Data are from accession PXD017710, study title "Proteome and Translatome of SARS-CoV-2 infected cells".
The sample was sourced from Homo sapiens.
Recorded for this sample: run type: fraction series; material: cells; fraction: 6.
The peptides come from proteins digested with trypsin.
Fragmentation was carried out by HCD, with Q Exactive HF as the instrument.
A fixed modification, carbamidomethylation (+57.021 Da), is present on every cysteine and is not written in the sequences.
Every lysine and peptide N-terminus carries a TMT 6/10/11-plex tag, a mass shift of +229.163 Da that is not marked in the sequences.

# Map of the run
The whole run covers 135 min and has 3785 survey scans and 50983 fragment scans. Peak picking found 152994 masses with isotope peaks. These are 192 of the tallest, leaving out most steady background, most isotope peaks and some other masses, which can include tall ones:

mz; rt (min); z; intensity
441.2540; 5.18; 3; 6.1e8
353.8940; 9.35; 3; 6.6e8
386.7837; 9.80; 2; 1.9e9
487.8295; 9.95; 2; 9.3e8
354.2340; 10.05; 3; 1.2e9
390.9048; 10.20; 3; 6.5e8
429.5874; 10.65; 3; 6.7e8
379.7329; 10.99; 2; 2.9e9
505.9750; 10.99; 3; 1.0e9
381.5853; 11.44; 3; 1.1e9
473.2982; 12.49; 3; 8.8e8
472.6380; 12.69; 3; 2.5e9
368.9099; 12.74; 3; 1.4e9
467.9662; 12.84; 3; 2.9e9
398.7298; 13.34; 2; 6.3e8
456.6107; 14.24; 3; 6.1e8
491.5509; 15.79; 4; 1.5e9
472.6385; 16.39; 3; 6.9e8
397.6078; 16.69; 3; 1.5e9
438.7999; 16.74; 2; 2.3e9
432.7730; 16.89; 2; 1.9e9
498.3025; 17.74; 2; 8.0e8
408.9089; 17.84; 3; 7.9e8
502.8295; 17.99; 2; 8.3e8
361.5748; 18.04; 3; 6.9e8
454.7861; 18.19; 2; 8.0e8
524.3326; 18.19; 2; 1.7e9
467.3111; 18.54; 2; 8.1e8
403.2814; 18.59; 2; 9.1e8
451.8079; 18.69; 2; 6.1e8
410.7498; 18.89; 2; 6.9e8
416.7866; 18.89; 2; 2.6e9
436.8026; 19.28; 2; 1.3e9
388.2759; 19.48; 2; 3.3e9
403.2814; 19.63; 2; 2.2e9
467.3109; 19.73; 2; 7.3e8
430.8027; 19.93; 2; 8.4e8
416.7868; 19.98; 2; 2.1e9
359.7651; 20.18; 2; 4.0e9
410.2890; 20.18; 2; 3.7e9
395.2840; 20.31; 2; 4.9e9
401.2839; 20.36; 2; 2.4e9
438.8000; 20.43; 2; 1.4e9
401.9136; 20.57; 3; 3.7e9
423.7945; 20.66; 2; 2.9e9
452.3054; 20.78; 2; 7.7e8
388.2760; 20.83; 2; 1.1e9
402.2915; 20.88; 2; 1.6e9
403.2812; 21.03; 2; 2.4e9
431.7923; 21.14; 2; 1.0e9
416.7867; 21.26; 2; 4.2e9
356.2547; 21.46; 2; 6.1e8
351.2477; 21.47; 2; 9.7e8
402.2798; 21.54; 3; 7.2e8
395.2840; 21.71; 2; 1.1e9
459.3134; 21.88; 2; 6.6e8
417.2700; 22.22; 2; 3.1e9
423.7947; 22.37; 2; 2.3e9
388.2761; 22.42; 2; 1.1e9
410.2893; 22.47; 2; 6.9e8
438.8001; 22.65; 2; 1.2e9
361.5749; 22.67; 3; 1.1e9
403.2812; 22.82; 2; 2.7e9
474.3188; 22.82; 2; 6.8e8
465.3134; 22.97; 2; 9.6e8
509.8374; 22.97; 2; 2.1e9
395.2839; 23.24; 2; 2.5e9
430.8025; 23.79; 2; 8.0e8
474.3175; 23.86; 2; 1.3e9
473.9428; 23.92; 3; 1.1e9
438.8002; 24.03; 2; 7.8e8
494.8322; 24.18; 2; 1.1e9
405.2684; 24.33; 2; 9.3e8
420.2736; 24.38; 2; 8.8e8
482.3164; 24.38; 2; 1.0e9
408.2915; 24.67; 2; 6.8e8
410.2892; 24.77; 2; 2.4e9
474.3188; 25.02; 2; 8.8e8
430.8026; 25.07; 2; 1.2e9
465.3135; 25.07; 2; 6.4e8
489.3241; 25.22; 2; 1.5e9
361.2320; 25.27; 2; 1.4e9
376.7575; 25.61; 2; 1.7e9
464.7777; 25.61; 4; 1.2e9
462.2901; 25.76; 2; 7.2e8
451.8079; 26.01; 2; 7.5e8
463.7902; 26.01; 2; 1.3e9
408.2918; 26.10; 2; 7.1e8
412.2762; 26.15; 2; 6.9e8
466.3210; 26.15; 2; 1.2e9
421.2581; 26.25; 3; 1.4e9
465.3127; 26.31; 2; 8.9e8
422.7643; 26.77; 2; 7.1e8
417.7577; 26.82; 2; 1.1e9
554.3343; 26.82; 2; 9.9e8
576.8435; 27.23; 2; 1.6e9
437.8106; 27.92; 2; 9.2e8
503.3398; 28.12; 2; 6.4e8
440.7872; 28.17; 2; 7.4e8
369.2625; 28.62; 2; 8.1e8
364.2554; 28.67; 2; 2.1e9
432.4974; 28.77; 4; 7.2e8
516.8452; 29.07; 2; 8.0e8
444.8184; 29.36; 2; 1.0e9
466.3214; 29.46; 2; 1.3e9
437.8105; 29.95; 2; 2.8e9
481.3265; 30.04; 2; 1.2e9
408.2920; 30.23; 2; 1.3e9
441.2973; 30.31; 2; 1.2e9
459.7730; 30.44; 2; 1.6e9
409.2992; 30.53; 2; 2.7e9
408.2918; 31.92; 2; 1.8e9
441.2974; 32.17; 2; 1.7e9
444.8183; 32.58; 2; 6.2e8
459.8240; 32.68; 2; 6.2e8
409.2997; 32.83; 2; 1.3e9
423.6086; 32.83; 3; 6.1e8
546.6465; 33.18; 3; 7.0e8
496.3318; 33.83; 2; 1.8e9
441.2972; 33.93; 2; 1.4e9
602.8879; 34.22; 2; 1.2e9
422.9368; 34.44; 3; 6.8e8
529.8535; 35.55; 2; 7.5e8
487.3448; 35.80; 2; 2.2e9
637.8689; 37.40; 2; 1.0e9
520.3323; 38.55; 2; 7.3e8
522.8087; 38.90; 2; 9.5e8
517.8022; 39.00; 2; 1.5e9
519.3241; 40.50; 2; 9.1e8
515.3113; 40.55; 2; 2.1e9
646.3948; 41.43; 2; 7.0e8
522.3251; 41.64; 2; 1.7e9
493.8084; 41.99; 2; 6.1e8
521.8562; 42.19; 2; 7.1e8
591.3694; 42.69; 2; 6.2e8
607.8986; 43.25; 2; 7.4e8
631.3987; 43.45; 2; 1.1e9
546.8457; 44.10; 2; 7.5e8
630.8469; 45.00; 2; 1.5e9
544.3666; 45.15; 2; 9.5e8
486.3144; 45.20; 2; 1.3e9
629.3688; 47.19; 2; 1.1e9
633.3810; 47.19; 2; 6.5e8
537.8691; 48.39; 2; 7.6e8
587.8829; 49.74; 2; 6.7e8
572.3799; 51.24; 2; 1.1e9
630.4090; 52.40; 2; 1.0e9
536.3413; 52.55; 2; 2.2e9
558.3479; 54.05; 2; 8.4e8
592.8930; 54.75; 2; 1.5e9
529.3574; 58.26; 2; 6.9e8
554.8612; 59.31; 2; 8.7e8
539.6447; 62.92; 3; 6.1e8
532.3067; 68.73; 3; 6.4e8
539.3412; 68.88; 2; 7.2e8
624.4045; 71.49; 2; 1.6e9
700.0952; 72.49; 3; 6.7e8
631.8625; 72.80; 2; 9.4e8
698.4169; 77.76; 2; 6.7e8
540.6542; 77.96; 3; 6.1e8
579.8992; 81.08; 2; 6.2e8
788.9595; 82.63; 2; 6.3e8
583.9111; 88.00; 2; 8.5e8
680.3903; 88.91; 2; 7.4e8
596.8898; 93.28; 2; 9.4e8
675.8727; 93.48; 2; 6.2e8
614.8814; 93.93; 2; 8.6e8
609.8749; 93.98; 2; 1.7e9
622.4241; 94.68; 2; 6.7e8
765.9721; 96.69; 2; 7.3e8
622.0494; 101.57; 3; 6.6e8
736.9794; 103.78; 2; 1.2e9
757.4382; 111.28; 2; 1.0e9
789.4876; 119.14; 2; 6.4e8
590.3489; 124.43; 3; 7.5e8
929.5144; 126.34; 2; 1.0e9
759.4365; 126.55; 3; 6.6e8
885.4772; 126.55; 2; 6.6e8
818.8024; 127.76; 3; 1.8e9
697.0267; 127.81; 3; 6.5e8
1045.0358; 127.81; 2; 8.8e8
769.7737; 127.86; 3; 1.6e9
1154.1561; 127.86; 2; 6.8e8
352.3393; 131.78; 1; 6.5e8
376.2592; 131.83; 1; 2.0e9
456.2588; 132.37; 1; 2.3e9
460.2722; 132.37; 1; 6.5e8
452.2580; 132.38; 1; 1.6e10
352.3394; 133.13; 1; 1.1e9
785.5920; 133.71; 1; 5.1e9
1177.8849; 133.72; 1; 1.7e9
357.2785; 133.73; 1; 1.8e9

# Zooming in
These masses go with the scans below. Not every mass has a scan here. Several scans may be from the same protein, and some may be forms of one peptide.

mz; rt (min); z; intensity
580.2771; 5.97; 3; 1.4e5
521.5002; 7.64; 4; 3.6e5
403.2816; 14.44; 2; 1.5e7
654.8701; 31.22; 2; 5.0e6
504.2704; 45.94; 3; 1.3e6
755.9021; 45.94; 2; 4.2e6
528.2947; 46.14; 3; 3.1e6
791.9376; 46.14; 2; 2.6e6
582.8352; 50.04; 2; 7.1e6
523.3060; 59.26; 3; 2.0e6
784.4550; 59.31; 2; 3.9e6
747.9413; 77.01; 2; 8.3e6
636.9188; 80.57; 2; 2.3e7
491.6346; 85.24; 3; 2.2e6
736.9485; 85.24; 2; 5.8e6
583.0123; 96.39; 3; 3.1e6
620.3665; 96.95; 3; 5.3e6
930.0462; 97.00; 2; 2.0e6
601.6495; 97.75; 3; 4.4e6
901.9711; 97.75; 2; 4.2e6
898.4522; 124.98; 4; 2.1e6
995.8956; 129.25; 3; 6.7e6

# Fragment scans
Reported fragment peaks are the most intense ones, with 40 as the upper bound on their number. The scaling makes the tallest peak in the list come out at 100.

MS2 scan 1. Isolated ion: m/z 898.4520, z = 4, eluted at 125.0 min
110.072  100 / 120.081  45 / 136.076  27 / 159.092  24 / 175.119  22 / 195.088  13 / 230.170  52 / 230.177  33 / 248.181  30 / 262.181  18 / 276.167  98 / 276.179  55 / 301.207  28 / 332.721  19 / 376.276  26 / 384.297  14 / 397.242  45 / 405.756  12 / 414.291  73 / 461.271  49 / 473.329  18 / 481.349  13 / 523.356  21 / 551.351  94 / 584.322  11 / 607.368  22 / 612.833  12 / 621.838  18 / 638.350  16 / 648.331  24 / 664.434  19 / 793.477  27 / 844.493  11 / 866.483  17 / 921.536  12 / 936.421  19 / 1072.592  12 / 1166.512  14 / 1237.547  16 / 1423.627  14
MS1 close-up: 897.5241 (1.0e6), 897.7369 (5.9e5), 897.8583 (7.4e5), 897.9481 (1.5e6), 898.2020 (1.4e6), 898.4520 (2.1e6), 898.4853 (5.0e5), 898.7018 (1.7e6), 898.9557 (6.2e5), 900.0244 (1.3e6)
Sequences that fit:
  ALHLEQYTGLFEQHGLVWATECQGLSDTR as its M+2 isotope: 0.99
Annotated peaks: 110.072: Imm-H, 120.081: Imm-F, 136.076: Imm-Y, 159.092: Imm-W, 175.119: y1, 195.088: int HG, 230.170: cleaved tag, 276.167: y2, 276.179: b3++, 301.207: b1, 332.721: b4++, 397.242: b5++, 414.291: b2, 461.271: b6++, 523.356: a3, 551.351: b3, 584.322: b8-H2O++, 612.833: b9-H2O++, 621.838: b9++, 648.331: y6, 664.434: b4, 793.477: b5, 921.536: b6, 936.421: y8, 1166.512: y10, 1237.547: y11, 1423.627: y12

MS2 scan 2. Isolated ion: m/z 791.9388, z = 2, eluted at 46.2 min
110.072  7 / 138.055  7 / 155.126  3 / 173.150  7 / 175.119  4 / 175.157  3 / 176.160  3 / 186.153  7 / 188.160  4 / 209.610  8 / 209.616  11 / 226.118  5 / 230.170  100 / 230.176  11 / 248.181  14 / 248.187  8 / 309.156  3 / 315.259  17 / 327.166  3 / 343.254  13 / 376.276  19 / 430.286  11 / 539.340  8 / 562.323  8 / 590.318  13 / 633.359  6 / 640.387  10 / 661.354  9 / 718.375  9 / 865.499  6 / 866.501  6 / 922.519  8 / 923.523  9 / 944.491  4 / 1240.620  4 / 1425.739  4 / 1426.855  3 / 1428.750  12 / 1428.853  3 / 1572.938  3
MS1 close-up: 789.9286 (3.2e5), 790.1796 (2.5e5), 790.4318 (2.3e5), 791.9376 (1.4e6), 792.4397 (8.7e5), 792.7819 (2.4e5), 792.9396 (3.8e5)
Sequences that fit:
  ISCAGPQTYK: 0.99
Annotated peaks: 226.118: int AGP, 230.170: cleaved tag, 309.156: int PQT-H2O, 315.259: a1, 327.166: int PQT, 343.254: b1, 376.276: y1, 430.286: b2, 539.340: y2, 562.323: a3, 590.318: b3, 633.359: a4, 640.387: y3, 661.354: b4, 718.375: b5, 865.499: y5, 866.501: y5 iso1, 922.519: y6, 923.523: y6 iso1, 1240.620: y9

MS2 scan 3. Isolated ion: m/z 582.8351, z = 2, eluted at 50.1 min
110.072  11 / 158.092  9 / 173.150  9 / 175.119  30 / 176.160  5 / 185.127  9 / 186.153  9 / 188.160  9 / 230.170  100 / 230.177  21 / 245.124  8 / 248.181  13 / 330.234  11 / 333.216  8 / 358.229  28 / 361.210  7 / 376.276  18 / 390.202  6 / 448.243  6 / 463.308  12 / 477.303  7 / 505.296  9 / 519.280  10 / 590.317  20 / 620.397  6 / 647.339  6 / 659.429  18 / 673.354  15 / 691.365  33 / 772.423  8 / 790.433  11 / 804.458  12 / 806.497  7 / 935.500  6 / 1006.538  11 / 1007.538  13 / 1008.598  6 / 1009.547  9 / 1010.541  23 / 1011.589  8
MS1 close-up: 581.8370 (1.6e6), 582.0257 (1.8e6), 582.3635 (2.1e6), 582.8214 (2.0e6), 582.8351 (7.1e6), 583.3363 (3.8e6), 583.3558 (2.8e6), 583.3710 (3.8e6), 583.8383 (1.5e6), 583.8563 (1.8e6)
Sequences that fit:
  MSAATVLSR: 0.99
Annotated peaks: 158.092: y1-NH3, 175.119: y1, 230.170: cleaved tag, 245.124: y2-NH3, 333.216: a1, 361.210: b1, 448.243: b2, 519.280: b3, 590.317: b4, 673.354: b5-H2O, 691.365: b5, 772.423: b6-H2O, 790.433: b6, 804.458: y8

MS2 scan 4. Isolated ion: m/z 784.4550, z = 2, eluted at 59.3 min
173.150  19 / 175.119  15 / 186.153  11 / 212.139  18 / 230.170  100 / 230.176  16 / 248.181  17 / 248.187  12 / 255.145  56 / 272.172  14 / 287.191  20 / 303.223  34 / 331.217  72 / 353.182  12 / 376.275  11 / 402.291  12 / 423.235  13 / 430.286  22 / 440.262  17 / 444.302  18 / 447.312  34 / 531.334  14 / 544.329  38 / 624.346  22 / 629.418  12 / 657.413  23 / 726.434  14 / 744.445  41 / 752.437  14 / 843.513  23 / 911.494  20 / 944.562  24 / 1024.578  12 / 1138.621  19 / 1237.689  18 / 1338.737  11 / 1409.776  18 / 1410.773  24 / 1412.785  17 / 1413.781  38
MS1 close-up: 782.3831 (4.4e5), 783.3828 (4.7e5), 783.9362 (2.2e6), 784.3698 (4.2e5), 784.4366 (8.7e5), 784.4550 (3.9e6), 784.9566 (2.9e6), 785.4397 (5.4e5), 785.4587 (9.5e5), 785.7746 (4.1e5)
Sequences that fit:
  TVNLSVTPSPAPR: 0.99
Annotated peaks: 175.119: y1, 230.170: cleaved tag, 255.145: y2-NH3, 272.172: y2, 303.223: a1, 331.217: b1, 353.182: int PSPA, 402.291: a2, 423.235: y4-NH3, 430.286: b2, 440.262: y4, 544.329: b3, 624.346: y6, 629.418: a4, 657.413: b4, 726.434: b5-H2O, 744.445: b5, 843.513: b6, 911.494: y9, 944.562: b7, 1024.578: y10, 1138.621: y11, 1237.689: y12

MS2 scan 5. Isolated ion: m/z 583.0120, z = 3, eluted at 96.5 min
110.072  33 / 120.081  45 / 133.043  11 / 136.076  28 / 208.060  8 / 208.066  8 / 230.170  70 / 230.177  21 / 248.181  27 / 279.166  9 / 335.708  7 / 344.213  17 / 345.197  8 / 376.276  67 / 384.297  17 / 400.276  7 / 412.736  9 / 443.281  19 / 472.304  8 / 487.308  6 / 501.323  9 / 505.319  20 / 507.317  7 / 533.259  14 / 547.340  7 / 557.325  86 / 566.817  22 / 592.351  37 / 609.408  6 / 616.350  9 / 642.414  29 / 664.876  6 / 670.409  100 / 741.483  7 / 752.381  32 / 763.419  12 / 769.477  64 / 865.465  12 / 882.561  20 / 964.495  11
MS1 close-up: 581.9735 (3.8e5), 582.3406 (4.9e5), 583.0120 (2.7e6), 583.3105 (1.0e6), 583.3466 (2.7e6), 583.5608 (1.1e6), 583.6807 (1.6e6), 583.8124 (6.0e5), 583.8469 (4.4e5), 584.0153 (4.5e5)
Sequences that fit:
  NVNLVLLCSEK: 0.99
Annotated peaks: 133.043: Imm-C(cam), 230.170: cleaved tag, 344.213: b1, 376.276: y1, 443.281: b2, 487.308: y2-H2O, 505.319: y2, 557.325: b3, 592.351: y3, 642.414: a4, 670.409: b4, 741.483: a5, 752.381: y4, 769.477: b5, 865.465: y5, 882.561: b6

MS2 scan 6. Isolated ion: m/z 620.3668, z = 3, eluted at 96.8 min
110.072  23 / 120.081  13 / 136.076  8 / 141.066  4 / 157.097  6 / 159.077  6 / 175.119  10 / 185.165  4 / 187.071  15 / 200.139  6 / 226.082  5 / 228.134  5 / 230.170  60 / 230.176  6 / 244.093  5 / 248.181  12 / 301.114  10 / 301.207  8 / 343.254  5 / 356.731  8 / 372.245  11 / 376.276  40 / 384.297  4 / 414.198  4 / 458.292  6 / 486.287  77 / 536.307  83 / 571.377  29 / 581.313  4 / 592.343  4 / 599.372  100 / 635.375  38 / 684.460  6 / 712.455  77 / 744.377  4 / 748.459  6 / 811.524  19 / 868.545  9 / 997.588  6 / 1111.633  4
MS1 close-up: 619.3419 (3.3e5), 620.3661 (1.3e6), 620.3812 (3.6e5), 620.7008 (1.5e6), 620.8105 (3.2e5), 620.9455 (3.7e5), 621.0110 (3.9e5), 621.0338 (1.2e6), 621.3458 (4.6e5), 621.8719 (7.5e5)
Sequences that fit:
  AANILVGENLVCK: 0.99
Annotated peaks: 157.097: int VG, 159.077: int GE-CO, 187.071: int GE, 200.139: int NI-CO, 226.082: int EN-H2O, 228.134: int NI, 230.170: cleaved tag, 244.093: int EN, 301.114: int GEN, 301.207: b1, 372.245: b2, 376.276: y1, 414.198: int GENL, 458.292: a3, 486.287: b3, 536.307: y2, 571.377: a4, 599.372: b4, 635.375: y3, 684.460: a5, 712.455: b5, 748.459: y4, 811.524: b6, 868.545: b7, 997.588: b8, 1111.633: b9

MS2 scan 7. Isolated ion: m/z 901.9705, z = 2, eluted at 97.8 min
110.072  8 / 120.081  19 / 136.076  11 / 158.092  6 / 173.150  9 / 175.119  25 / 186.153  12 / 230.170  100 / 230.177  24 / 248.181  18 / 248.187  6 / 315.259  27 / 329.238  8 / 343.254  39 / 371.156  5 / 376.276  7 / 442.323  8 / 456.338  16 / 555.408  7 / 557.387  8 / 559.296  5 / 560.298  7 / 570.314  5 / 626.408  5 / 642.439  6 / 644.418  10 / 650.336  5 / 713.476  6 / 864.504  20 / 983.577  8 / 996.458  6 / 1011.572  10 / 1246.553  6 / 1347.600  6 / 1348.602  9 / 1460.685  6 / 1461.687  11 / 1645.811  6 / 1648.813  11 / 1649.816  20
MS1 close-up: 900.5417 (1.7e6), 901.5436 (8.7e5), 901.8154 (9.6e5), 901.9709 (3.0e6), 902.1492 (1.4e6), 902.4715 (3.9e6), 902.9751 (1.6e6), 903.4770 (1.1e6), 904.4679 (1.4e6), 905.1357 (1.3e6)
Sequences that fit:
  LLTSYGFIQCSER: 0.99
Annotated peaks: 120.081: Imm-F, 136.076: Imm-Y, 158.092: y1-NH3, 175.119: y1, 230.170: cleaved tag, 315.259: a1, 343.254: b1, 456.338: b2, 557.387: b3, 626.408: b4-H2O, 644.418: b4, 864.504: b6, 983.577: a7, 996.458: y8, 1011.572: b7, 1246.553: y10, 1347.600: y11, 1348.602: y11 iso1, 1460.685: y12, 1461.687: y12 iso1

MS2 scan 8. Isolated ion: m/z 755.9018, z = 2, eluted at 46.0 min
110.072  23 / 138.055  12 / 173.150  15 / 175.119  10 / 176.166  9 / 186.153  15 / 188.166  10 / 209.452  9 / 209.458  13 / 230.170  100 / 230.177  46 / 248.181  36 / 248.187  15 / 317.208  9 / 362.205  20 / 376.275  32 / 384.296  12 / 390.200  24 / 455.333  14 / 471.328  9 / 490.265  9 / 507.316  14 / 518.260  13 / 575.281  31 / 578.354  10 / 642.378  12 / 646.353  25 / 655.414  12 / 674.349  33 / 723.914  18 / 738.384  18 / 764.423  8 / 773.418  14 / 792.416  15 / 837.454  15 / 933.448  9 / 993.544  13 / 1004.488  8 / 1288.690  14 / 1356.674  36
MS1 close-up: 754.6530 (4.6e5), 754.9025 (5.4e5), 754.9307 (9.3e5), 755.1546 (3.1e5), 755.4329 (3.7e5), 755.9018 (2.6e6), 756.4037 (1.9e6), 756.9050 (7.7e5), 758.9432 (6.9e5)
Sequences that fit:
  CQGVVCAMK: 0.99
Annotated peaks: 230.170: cleaved tag, 362.205: a1, 376.275: y1, 390.200: b1, 490.265: a2, 507.316: y2, 518.260: b2, 575.281: b3, 578.354: y3, 646.353: a4, 674.349: b4, 738.384: y4, 773.418: b5, 837.454: y5, 933.448: b6, 993.544: y7, 1004.488: b7

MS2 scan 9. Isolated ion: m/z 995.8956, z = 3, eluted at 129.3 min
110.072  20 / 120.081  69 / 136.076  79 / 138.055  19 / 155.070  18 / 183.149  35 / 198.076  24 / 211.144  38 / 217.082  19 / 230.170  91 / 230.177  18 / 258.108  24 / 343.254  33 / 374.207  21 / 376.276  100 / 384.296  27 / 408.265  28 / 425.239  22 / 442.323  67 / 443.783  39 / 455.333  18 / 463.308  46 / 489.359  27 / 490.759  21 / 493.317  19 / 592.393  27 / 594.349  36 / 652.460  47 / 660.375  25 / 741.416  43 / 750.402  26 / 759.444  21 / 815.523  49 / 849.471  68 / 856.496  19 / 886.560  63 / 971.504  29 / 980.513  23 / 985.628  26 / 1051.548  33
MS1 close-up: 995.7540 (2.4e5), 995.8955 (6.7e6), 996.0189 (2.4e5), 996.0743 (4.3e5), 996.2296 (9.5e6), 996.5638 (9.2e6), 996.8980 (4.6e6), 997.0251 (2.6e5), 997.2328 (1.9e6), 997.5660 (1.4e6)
Sequences that fit:
  LVPLYAVVSEEPIYIVTEFMSK: 0.99
Annotated peaks: 120.081: Imm-F, 136.076: Imm-Y, 183.149: int PL-CO, 211.144: int PL, 217.082: int SE, 230.170: cleaved tag, 343.254: b1, 374.207: int PLY, 376.276: y1, 442.323: b2, 463.308: y2, 594.349: y3, 652.460: b4, 741.416: y4, 815.523: b5, 886.560: b6, 971.504: y6, 985.628: b7

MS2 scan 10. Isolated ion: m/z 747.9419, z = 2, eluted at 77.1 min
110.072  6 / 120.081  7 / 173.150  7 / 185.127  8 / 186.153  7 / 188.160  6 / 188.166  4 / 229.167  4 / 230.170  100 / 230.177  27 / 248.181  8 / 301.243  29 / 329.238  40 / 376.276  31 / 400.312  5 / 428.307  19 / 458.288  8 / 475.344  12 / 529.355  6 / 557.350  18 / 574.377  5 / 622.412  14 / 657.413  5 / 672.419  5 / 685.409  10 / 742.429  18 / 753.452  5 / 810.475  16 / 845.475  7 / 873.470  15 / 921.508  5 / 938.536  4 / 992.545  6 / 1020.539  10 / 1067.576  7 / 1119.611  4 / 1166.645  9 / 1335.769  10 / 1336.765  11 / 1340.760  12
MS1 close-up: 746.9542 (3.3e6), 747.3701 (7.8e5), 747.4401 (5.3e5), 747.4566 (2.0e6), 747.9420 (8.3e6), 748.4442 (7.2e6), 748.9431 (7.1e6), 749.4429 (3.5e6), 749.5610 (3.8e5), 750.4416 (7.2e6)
Sequences that fit:
  VVEQGMFVK: 0.99
Annotated peaks: 120.081: Imm-F, 230.170: cleaved tag, 301.243: a1, 329.238: b1, 376.276: y1, 400.312: a2, 428.307: b2, 475.344: y2, 529.355: a3, 557.350: b3, 622.412: y3, 657.413: a4, 685.409: b4, 742.429: b5, 753.452: y4, 810.475: y5, 845.475: a6, 873.470: b6, 921.508: y6-NH3, 938.536: y6, 992.545: a7, 1020.539: b7, 1067.576: y7, 1119.611: b8, 1166.645: y8

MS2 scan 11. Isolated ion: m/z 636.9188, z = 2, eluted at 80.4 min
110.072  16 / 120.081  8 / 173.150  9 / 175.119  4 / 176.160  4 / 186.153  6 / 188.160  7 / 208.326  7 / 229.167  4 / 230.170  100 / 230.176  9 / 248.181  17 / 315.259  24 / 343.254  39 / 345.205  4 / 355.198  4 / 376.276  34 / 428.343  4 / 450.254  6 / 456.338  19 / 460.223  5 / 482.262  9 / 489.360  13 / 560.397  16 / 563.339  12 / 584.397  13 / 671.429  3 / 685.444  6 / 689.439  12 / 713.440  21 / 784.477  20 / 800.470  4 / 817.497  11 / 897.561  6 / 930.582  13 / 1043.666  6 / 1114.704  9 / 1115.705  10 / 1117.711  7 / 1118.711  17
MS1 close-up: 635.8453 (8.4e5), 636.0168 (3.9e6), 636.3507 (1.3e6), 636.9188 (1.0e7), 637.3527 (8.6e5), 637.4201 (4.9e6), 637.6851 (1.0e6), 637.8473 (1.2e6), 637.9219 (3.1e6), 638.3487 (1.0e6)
Sequences that fit:
  LLQEALK: 0.99
Annotated peaks: 230.170: cleaved tag, 315.259: a1, 343.254: b1, 376.276: y1, 428.343: a2, 456.338: b2, 489.360: y2, 560.397: y3, 584.397: b3, 671.429: y4-H2O, 685.444: a4, 689.439: y4, 713.440: b4, 784.477: b5, 800.470: y5-NH3, 817.497: y5, 897.561: b6, 930.582: y6

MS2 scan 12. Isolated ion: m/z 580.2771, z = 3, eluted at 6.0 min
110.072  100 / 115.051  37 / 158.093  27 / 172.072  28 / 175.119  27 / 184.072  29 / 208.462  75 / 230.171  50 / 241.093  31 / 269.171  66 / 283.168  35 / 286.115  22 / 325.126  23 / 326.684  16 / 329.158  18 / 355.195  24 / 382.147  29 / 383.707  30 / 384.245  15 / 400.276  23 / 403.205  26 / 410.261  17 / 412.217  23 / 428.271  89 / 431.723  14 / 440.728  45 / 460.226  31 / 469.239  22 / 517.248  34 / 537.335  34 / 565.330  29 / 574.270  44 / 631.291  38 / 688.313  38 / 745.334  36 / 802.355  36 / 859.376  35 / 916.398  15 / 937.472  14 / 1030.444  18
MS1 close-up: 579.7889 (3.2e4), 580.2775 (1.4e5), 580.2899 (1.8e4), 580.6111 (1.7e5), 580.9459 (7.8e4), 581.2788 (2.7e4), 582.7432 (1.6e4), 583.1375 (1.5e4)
Sequences that fit:
  PTHSGGGGGGGGGGGGGGGGR: 0.99
Annotated peaks: 110.072: Imm-H, 115.051: int GG, 158.093: y1-NH3, 172.072: int GGG, 175.119: y1, 230.171: cleaved tag, 283.168: b3++, 326.684: b4++, 329.158: y4-NH3, 355.195: b5++, 383.707: b6++, 400.276: a2, 403.205: y5, 410.261: b2-H2O, 412.217: b7++, 428.271: b2, 431.723: b8-H2O++, 440.728: b8++, 460.226: y6, 469.239: b9++, 517.248: y7, 537.335: a3, 565.330: b3, 574.270: y8, 631.291: y9, 688.313: y10, 745.334: y11, 802.355: y12, 859.376: y13, 916.398: y14, 937.472: b9, 1030.444: y16

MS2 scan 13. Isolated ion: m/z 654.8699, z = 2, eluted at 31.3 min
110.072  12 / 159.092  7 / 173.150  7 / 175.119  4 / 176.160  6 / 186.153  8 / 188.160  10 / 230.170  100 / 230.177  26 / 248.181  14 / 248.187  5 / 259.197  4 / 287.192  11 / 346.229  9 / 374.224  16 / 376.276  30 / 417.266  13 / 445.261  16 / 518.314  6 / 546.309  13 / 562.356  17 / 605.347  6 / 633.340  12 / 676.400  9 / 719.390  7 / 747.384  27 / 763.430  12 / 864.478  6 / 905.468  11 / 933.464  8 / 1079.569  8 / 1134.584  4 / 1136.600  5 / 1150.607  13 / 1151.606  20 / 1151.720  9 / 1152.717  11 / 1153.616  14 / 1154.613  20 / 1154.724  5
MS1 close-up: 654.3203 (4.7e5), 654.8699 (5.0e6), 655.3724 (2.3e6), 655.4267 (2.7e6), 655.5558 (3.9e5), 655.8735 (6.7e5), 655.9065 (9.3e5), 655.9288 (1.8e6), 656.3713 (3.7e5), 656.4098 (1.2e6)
Sequences that fit:
  GSATSNWK: 0.99
Annotated peaks: 159.092: Imm-W, 230.170: cleaved tag, 259.197: a1, 287.192: b1, 346.229: a2, 374.224: b2, 376.276: y1, 417.266: a3, 445.261: b3, 518.314: a4, 546.309: b4, 562.356: y2, 605.347: a5, 633.340: b5, 676.400: y3, 719.390: a6, 747.384: b6, 763.430: y4, 864.478: y5, 905.468: a7, 933.464: b7

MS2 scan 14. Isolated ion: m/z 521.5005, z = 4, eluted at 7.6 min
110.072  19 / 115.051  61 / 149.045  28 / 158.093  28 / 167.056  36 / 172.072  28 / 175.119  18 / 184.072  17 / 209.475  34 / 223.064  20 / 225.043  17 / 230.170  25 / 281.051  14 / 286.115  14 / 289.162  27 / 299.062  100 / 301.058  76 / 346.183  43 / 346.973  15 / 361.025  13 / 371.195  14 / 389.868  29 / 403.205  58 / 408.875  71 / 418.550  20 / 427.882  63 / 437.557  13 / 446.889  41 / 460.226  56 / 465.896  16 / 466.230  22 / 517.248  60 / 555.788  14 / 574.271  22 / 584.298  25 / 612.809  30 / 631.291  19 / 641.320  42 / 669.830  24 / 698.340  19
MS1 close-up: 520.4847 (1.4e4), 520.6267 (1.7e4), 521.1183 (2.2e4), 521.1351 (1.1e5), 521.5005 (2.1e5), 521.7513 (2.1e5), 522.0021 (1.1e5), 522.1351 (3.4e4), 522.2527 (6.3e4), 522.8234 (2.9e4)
Against scan 12, the neutral mass is about 344.16 Da heavier. Recurring here: scan 12's y1, y5, y6, y7, y8 and y9. Shifted by that mass, divided by the ion's charge: scan 12's b6++ to 555.788 (b9++ here), b7++ to 584.298 (b10++ here), b8++ to 612.809 (b11++ here), b9++ to 641.320 (b12++ here).
Sequences that fit:
  MGRPTHSGGGGGGGGGGGGGGGGR: 0.99
Annotated peaks: 110.072: Imm-H, 115.051: int GG, 158.093: y1-NH3, 172.072: int GGG, 175.119: y1, 230.170: cleaved tag, 289.162: y3, 346.183: y4, 389.868: b10+++, 403.205: y5, 408.875: b11+++, 427.882: b12+++, 446.889: b13+++, 460.226: y6, 465.896: b14+++, 466.230: b14+++ iso1, 517.248: y7, 555.788: b9++, 574.271: y8, 584.298: b10++, 612.809: b11++, 631.291: y9, 641.320: b12++, 669.830: b13++, 698.340: b14++

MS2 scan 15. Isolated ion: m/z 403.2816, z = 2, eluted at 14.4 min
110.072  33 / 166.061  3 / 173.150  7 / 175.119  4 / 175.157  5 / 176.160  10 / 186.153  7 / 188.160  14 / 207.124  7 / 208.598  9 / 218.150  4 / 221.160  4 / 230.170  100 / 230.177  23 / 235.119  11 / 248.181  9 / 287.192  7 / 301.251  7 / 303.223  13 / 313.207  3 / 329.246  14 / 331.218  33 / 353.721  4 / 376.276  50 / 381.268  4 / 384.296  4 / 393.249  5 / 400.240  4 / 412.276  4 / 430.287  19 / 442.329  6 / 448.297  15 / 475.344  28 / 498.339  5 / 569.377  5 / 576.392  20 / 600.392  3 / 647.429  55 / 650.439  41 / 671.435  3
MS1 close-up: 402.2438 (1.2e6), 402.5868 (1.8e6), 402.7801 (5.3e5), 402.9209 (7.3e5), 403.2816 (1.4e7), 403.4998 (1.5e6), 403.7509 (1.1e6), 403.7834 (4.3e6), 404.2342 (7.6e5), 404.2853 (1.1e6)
Sequences that fit: no peptide assigned

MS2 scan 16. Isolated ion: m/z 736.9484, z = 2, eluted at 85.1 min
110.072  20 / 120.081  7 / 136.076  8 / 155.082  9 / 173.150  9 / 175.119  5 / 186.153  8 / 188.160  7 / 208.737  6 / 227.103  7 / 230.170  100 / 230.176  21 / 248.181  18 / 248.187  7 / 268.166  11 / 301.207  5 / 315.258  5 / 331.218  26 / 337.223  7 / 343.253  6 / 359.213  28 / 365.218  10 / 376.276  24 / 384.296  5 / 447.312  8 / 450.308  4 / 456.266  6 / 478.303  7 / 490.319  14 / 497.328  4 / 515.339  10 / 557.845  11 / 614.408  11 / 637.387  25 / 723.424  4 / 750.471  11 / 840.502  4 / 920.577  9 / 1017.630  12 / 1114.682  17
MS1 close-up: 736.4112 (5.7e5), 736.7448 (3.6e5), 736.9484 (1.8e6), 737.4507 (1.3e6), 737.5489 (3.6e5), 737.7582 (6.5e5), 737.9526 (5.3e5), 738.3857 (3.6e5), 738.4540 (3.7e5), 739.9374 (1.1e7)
Sequences that fit:
  EPPGLIFNK: 0.99
Annotated peaks: 120.081: Imm-F, 230.170: cleaved tag, 268.166: int PGL, 331.218: a1, 359.213: b1, 365.218: int PPGL, 376.276: y1, 456.266: b2, 478.303: int PPGLI, 490.319: y2, 557.845: y8++, 637.387: y3, 723.424: b5, 750.471: y4, 920.577: y6, 1017.630: y7, 1114.682: y8

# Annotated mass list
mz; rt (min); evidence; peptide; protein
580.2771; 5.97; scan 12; PTHSGGGGGGGGGGGGGGGGR; TRA2A
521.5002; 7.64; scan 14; MGRPTHSGGGGGGGGGGGGGGGGR; TRA2A
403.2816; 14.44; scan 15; unlabelled; -
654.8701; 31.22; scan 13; GSATSNWK; GATAD2A
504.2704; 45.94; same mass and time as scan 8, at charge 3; CQGVVCAMK; CSDE1
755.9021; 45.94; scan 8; CQGVVCAMK; CSDE1
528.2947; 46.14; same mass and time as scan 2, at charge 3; ISCAGPQTYK; ZFR
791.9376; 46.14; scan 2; ISCAGPQTYK; ZFR
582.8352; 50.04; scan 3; MSAATVLSR; GATAD2A
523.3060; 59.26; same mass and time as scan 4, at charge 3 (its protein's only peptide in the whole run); TVNLSVTPSPAPR; PHACTR4 (rests on one peptide)
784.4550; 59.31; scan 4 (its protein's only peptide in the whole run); TVNLSVTPSPAPR; PHACTR4 (rests on one peptide)
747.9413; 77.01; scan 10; VVEQGMFVK; USP15
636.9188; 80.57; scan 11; LLQEALK; SURF6
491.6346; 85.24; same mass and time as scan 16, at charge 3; EPPGLIFNK; SURF6
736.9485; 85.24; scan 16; EPPGLIFNK; SURF6
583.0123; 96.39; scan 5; NVNLVLLCSEK; ZFR
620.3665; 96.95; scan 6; AANILVGENLVCK; YES1 (or a close relative)
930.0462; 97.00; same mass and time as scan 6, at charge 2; AANILVGENLVCK; YES1 (or a close relative)
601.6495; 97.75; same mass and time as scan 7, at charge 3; LLTSYGFIQCSER; CSDE1
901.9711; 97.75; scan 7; LLTSYGFIQCSER; CSDE1
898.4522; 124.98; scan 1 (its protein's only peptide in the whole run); ALHLEQYTGLFEQHGLVWATECQGLSDTR as its M+2 isotope; ARAP1 (rests on one peptide)
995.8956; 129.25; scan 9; LVPLYAVVSEEPIYIVTEFMSK; YES1

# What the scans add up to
- Scans 2 and 5: 2 peptides of Zinc finger RNA-binding protein (ZFR, Q96KR1). These scans cover residues 338-347 and 805-815 of its 1074 residues.
- Scans 3 and 13: 2 peptides of Transcriptional repressor p66-alpha (GATAD2A, Q86YP4). These scans cover residues 404-412 and 577-584 of its 633 residues.
- Scans 6 and 9: 2 peptides of Tyrosine-protein kinase Yes (YES1, P07947). These scans cover residues 332-353 and 399-411 of its 543 residues. 1 of the peptides could also come from a close relative.
- Scans 7 and 8: 2 peptides of Cold shock domain-containing protein E1 (CSDE1, O75534). These scans cover residues 33-45 and 186-194 of its 798 residues.
- Scans 11 and 16: 2 peptides of Surfeit locus protein 6 (SURF6, O75683). These scans cover residues 194-202 and 288-294 of its 361 residues.
- Scans 12 and 14: 2 peptides of Transformer-2 protein homolog alpha (TRA2A, Q13595). These scans cover residues 209-232 of its 282 residues.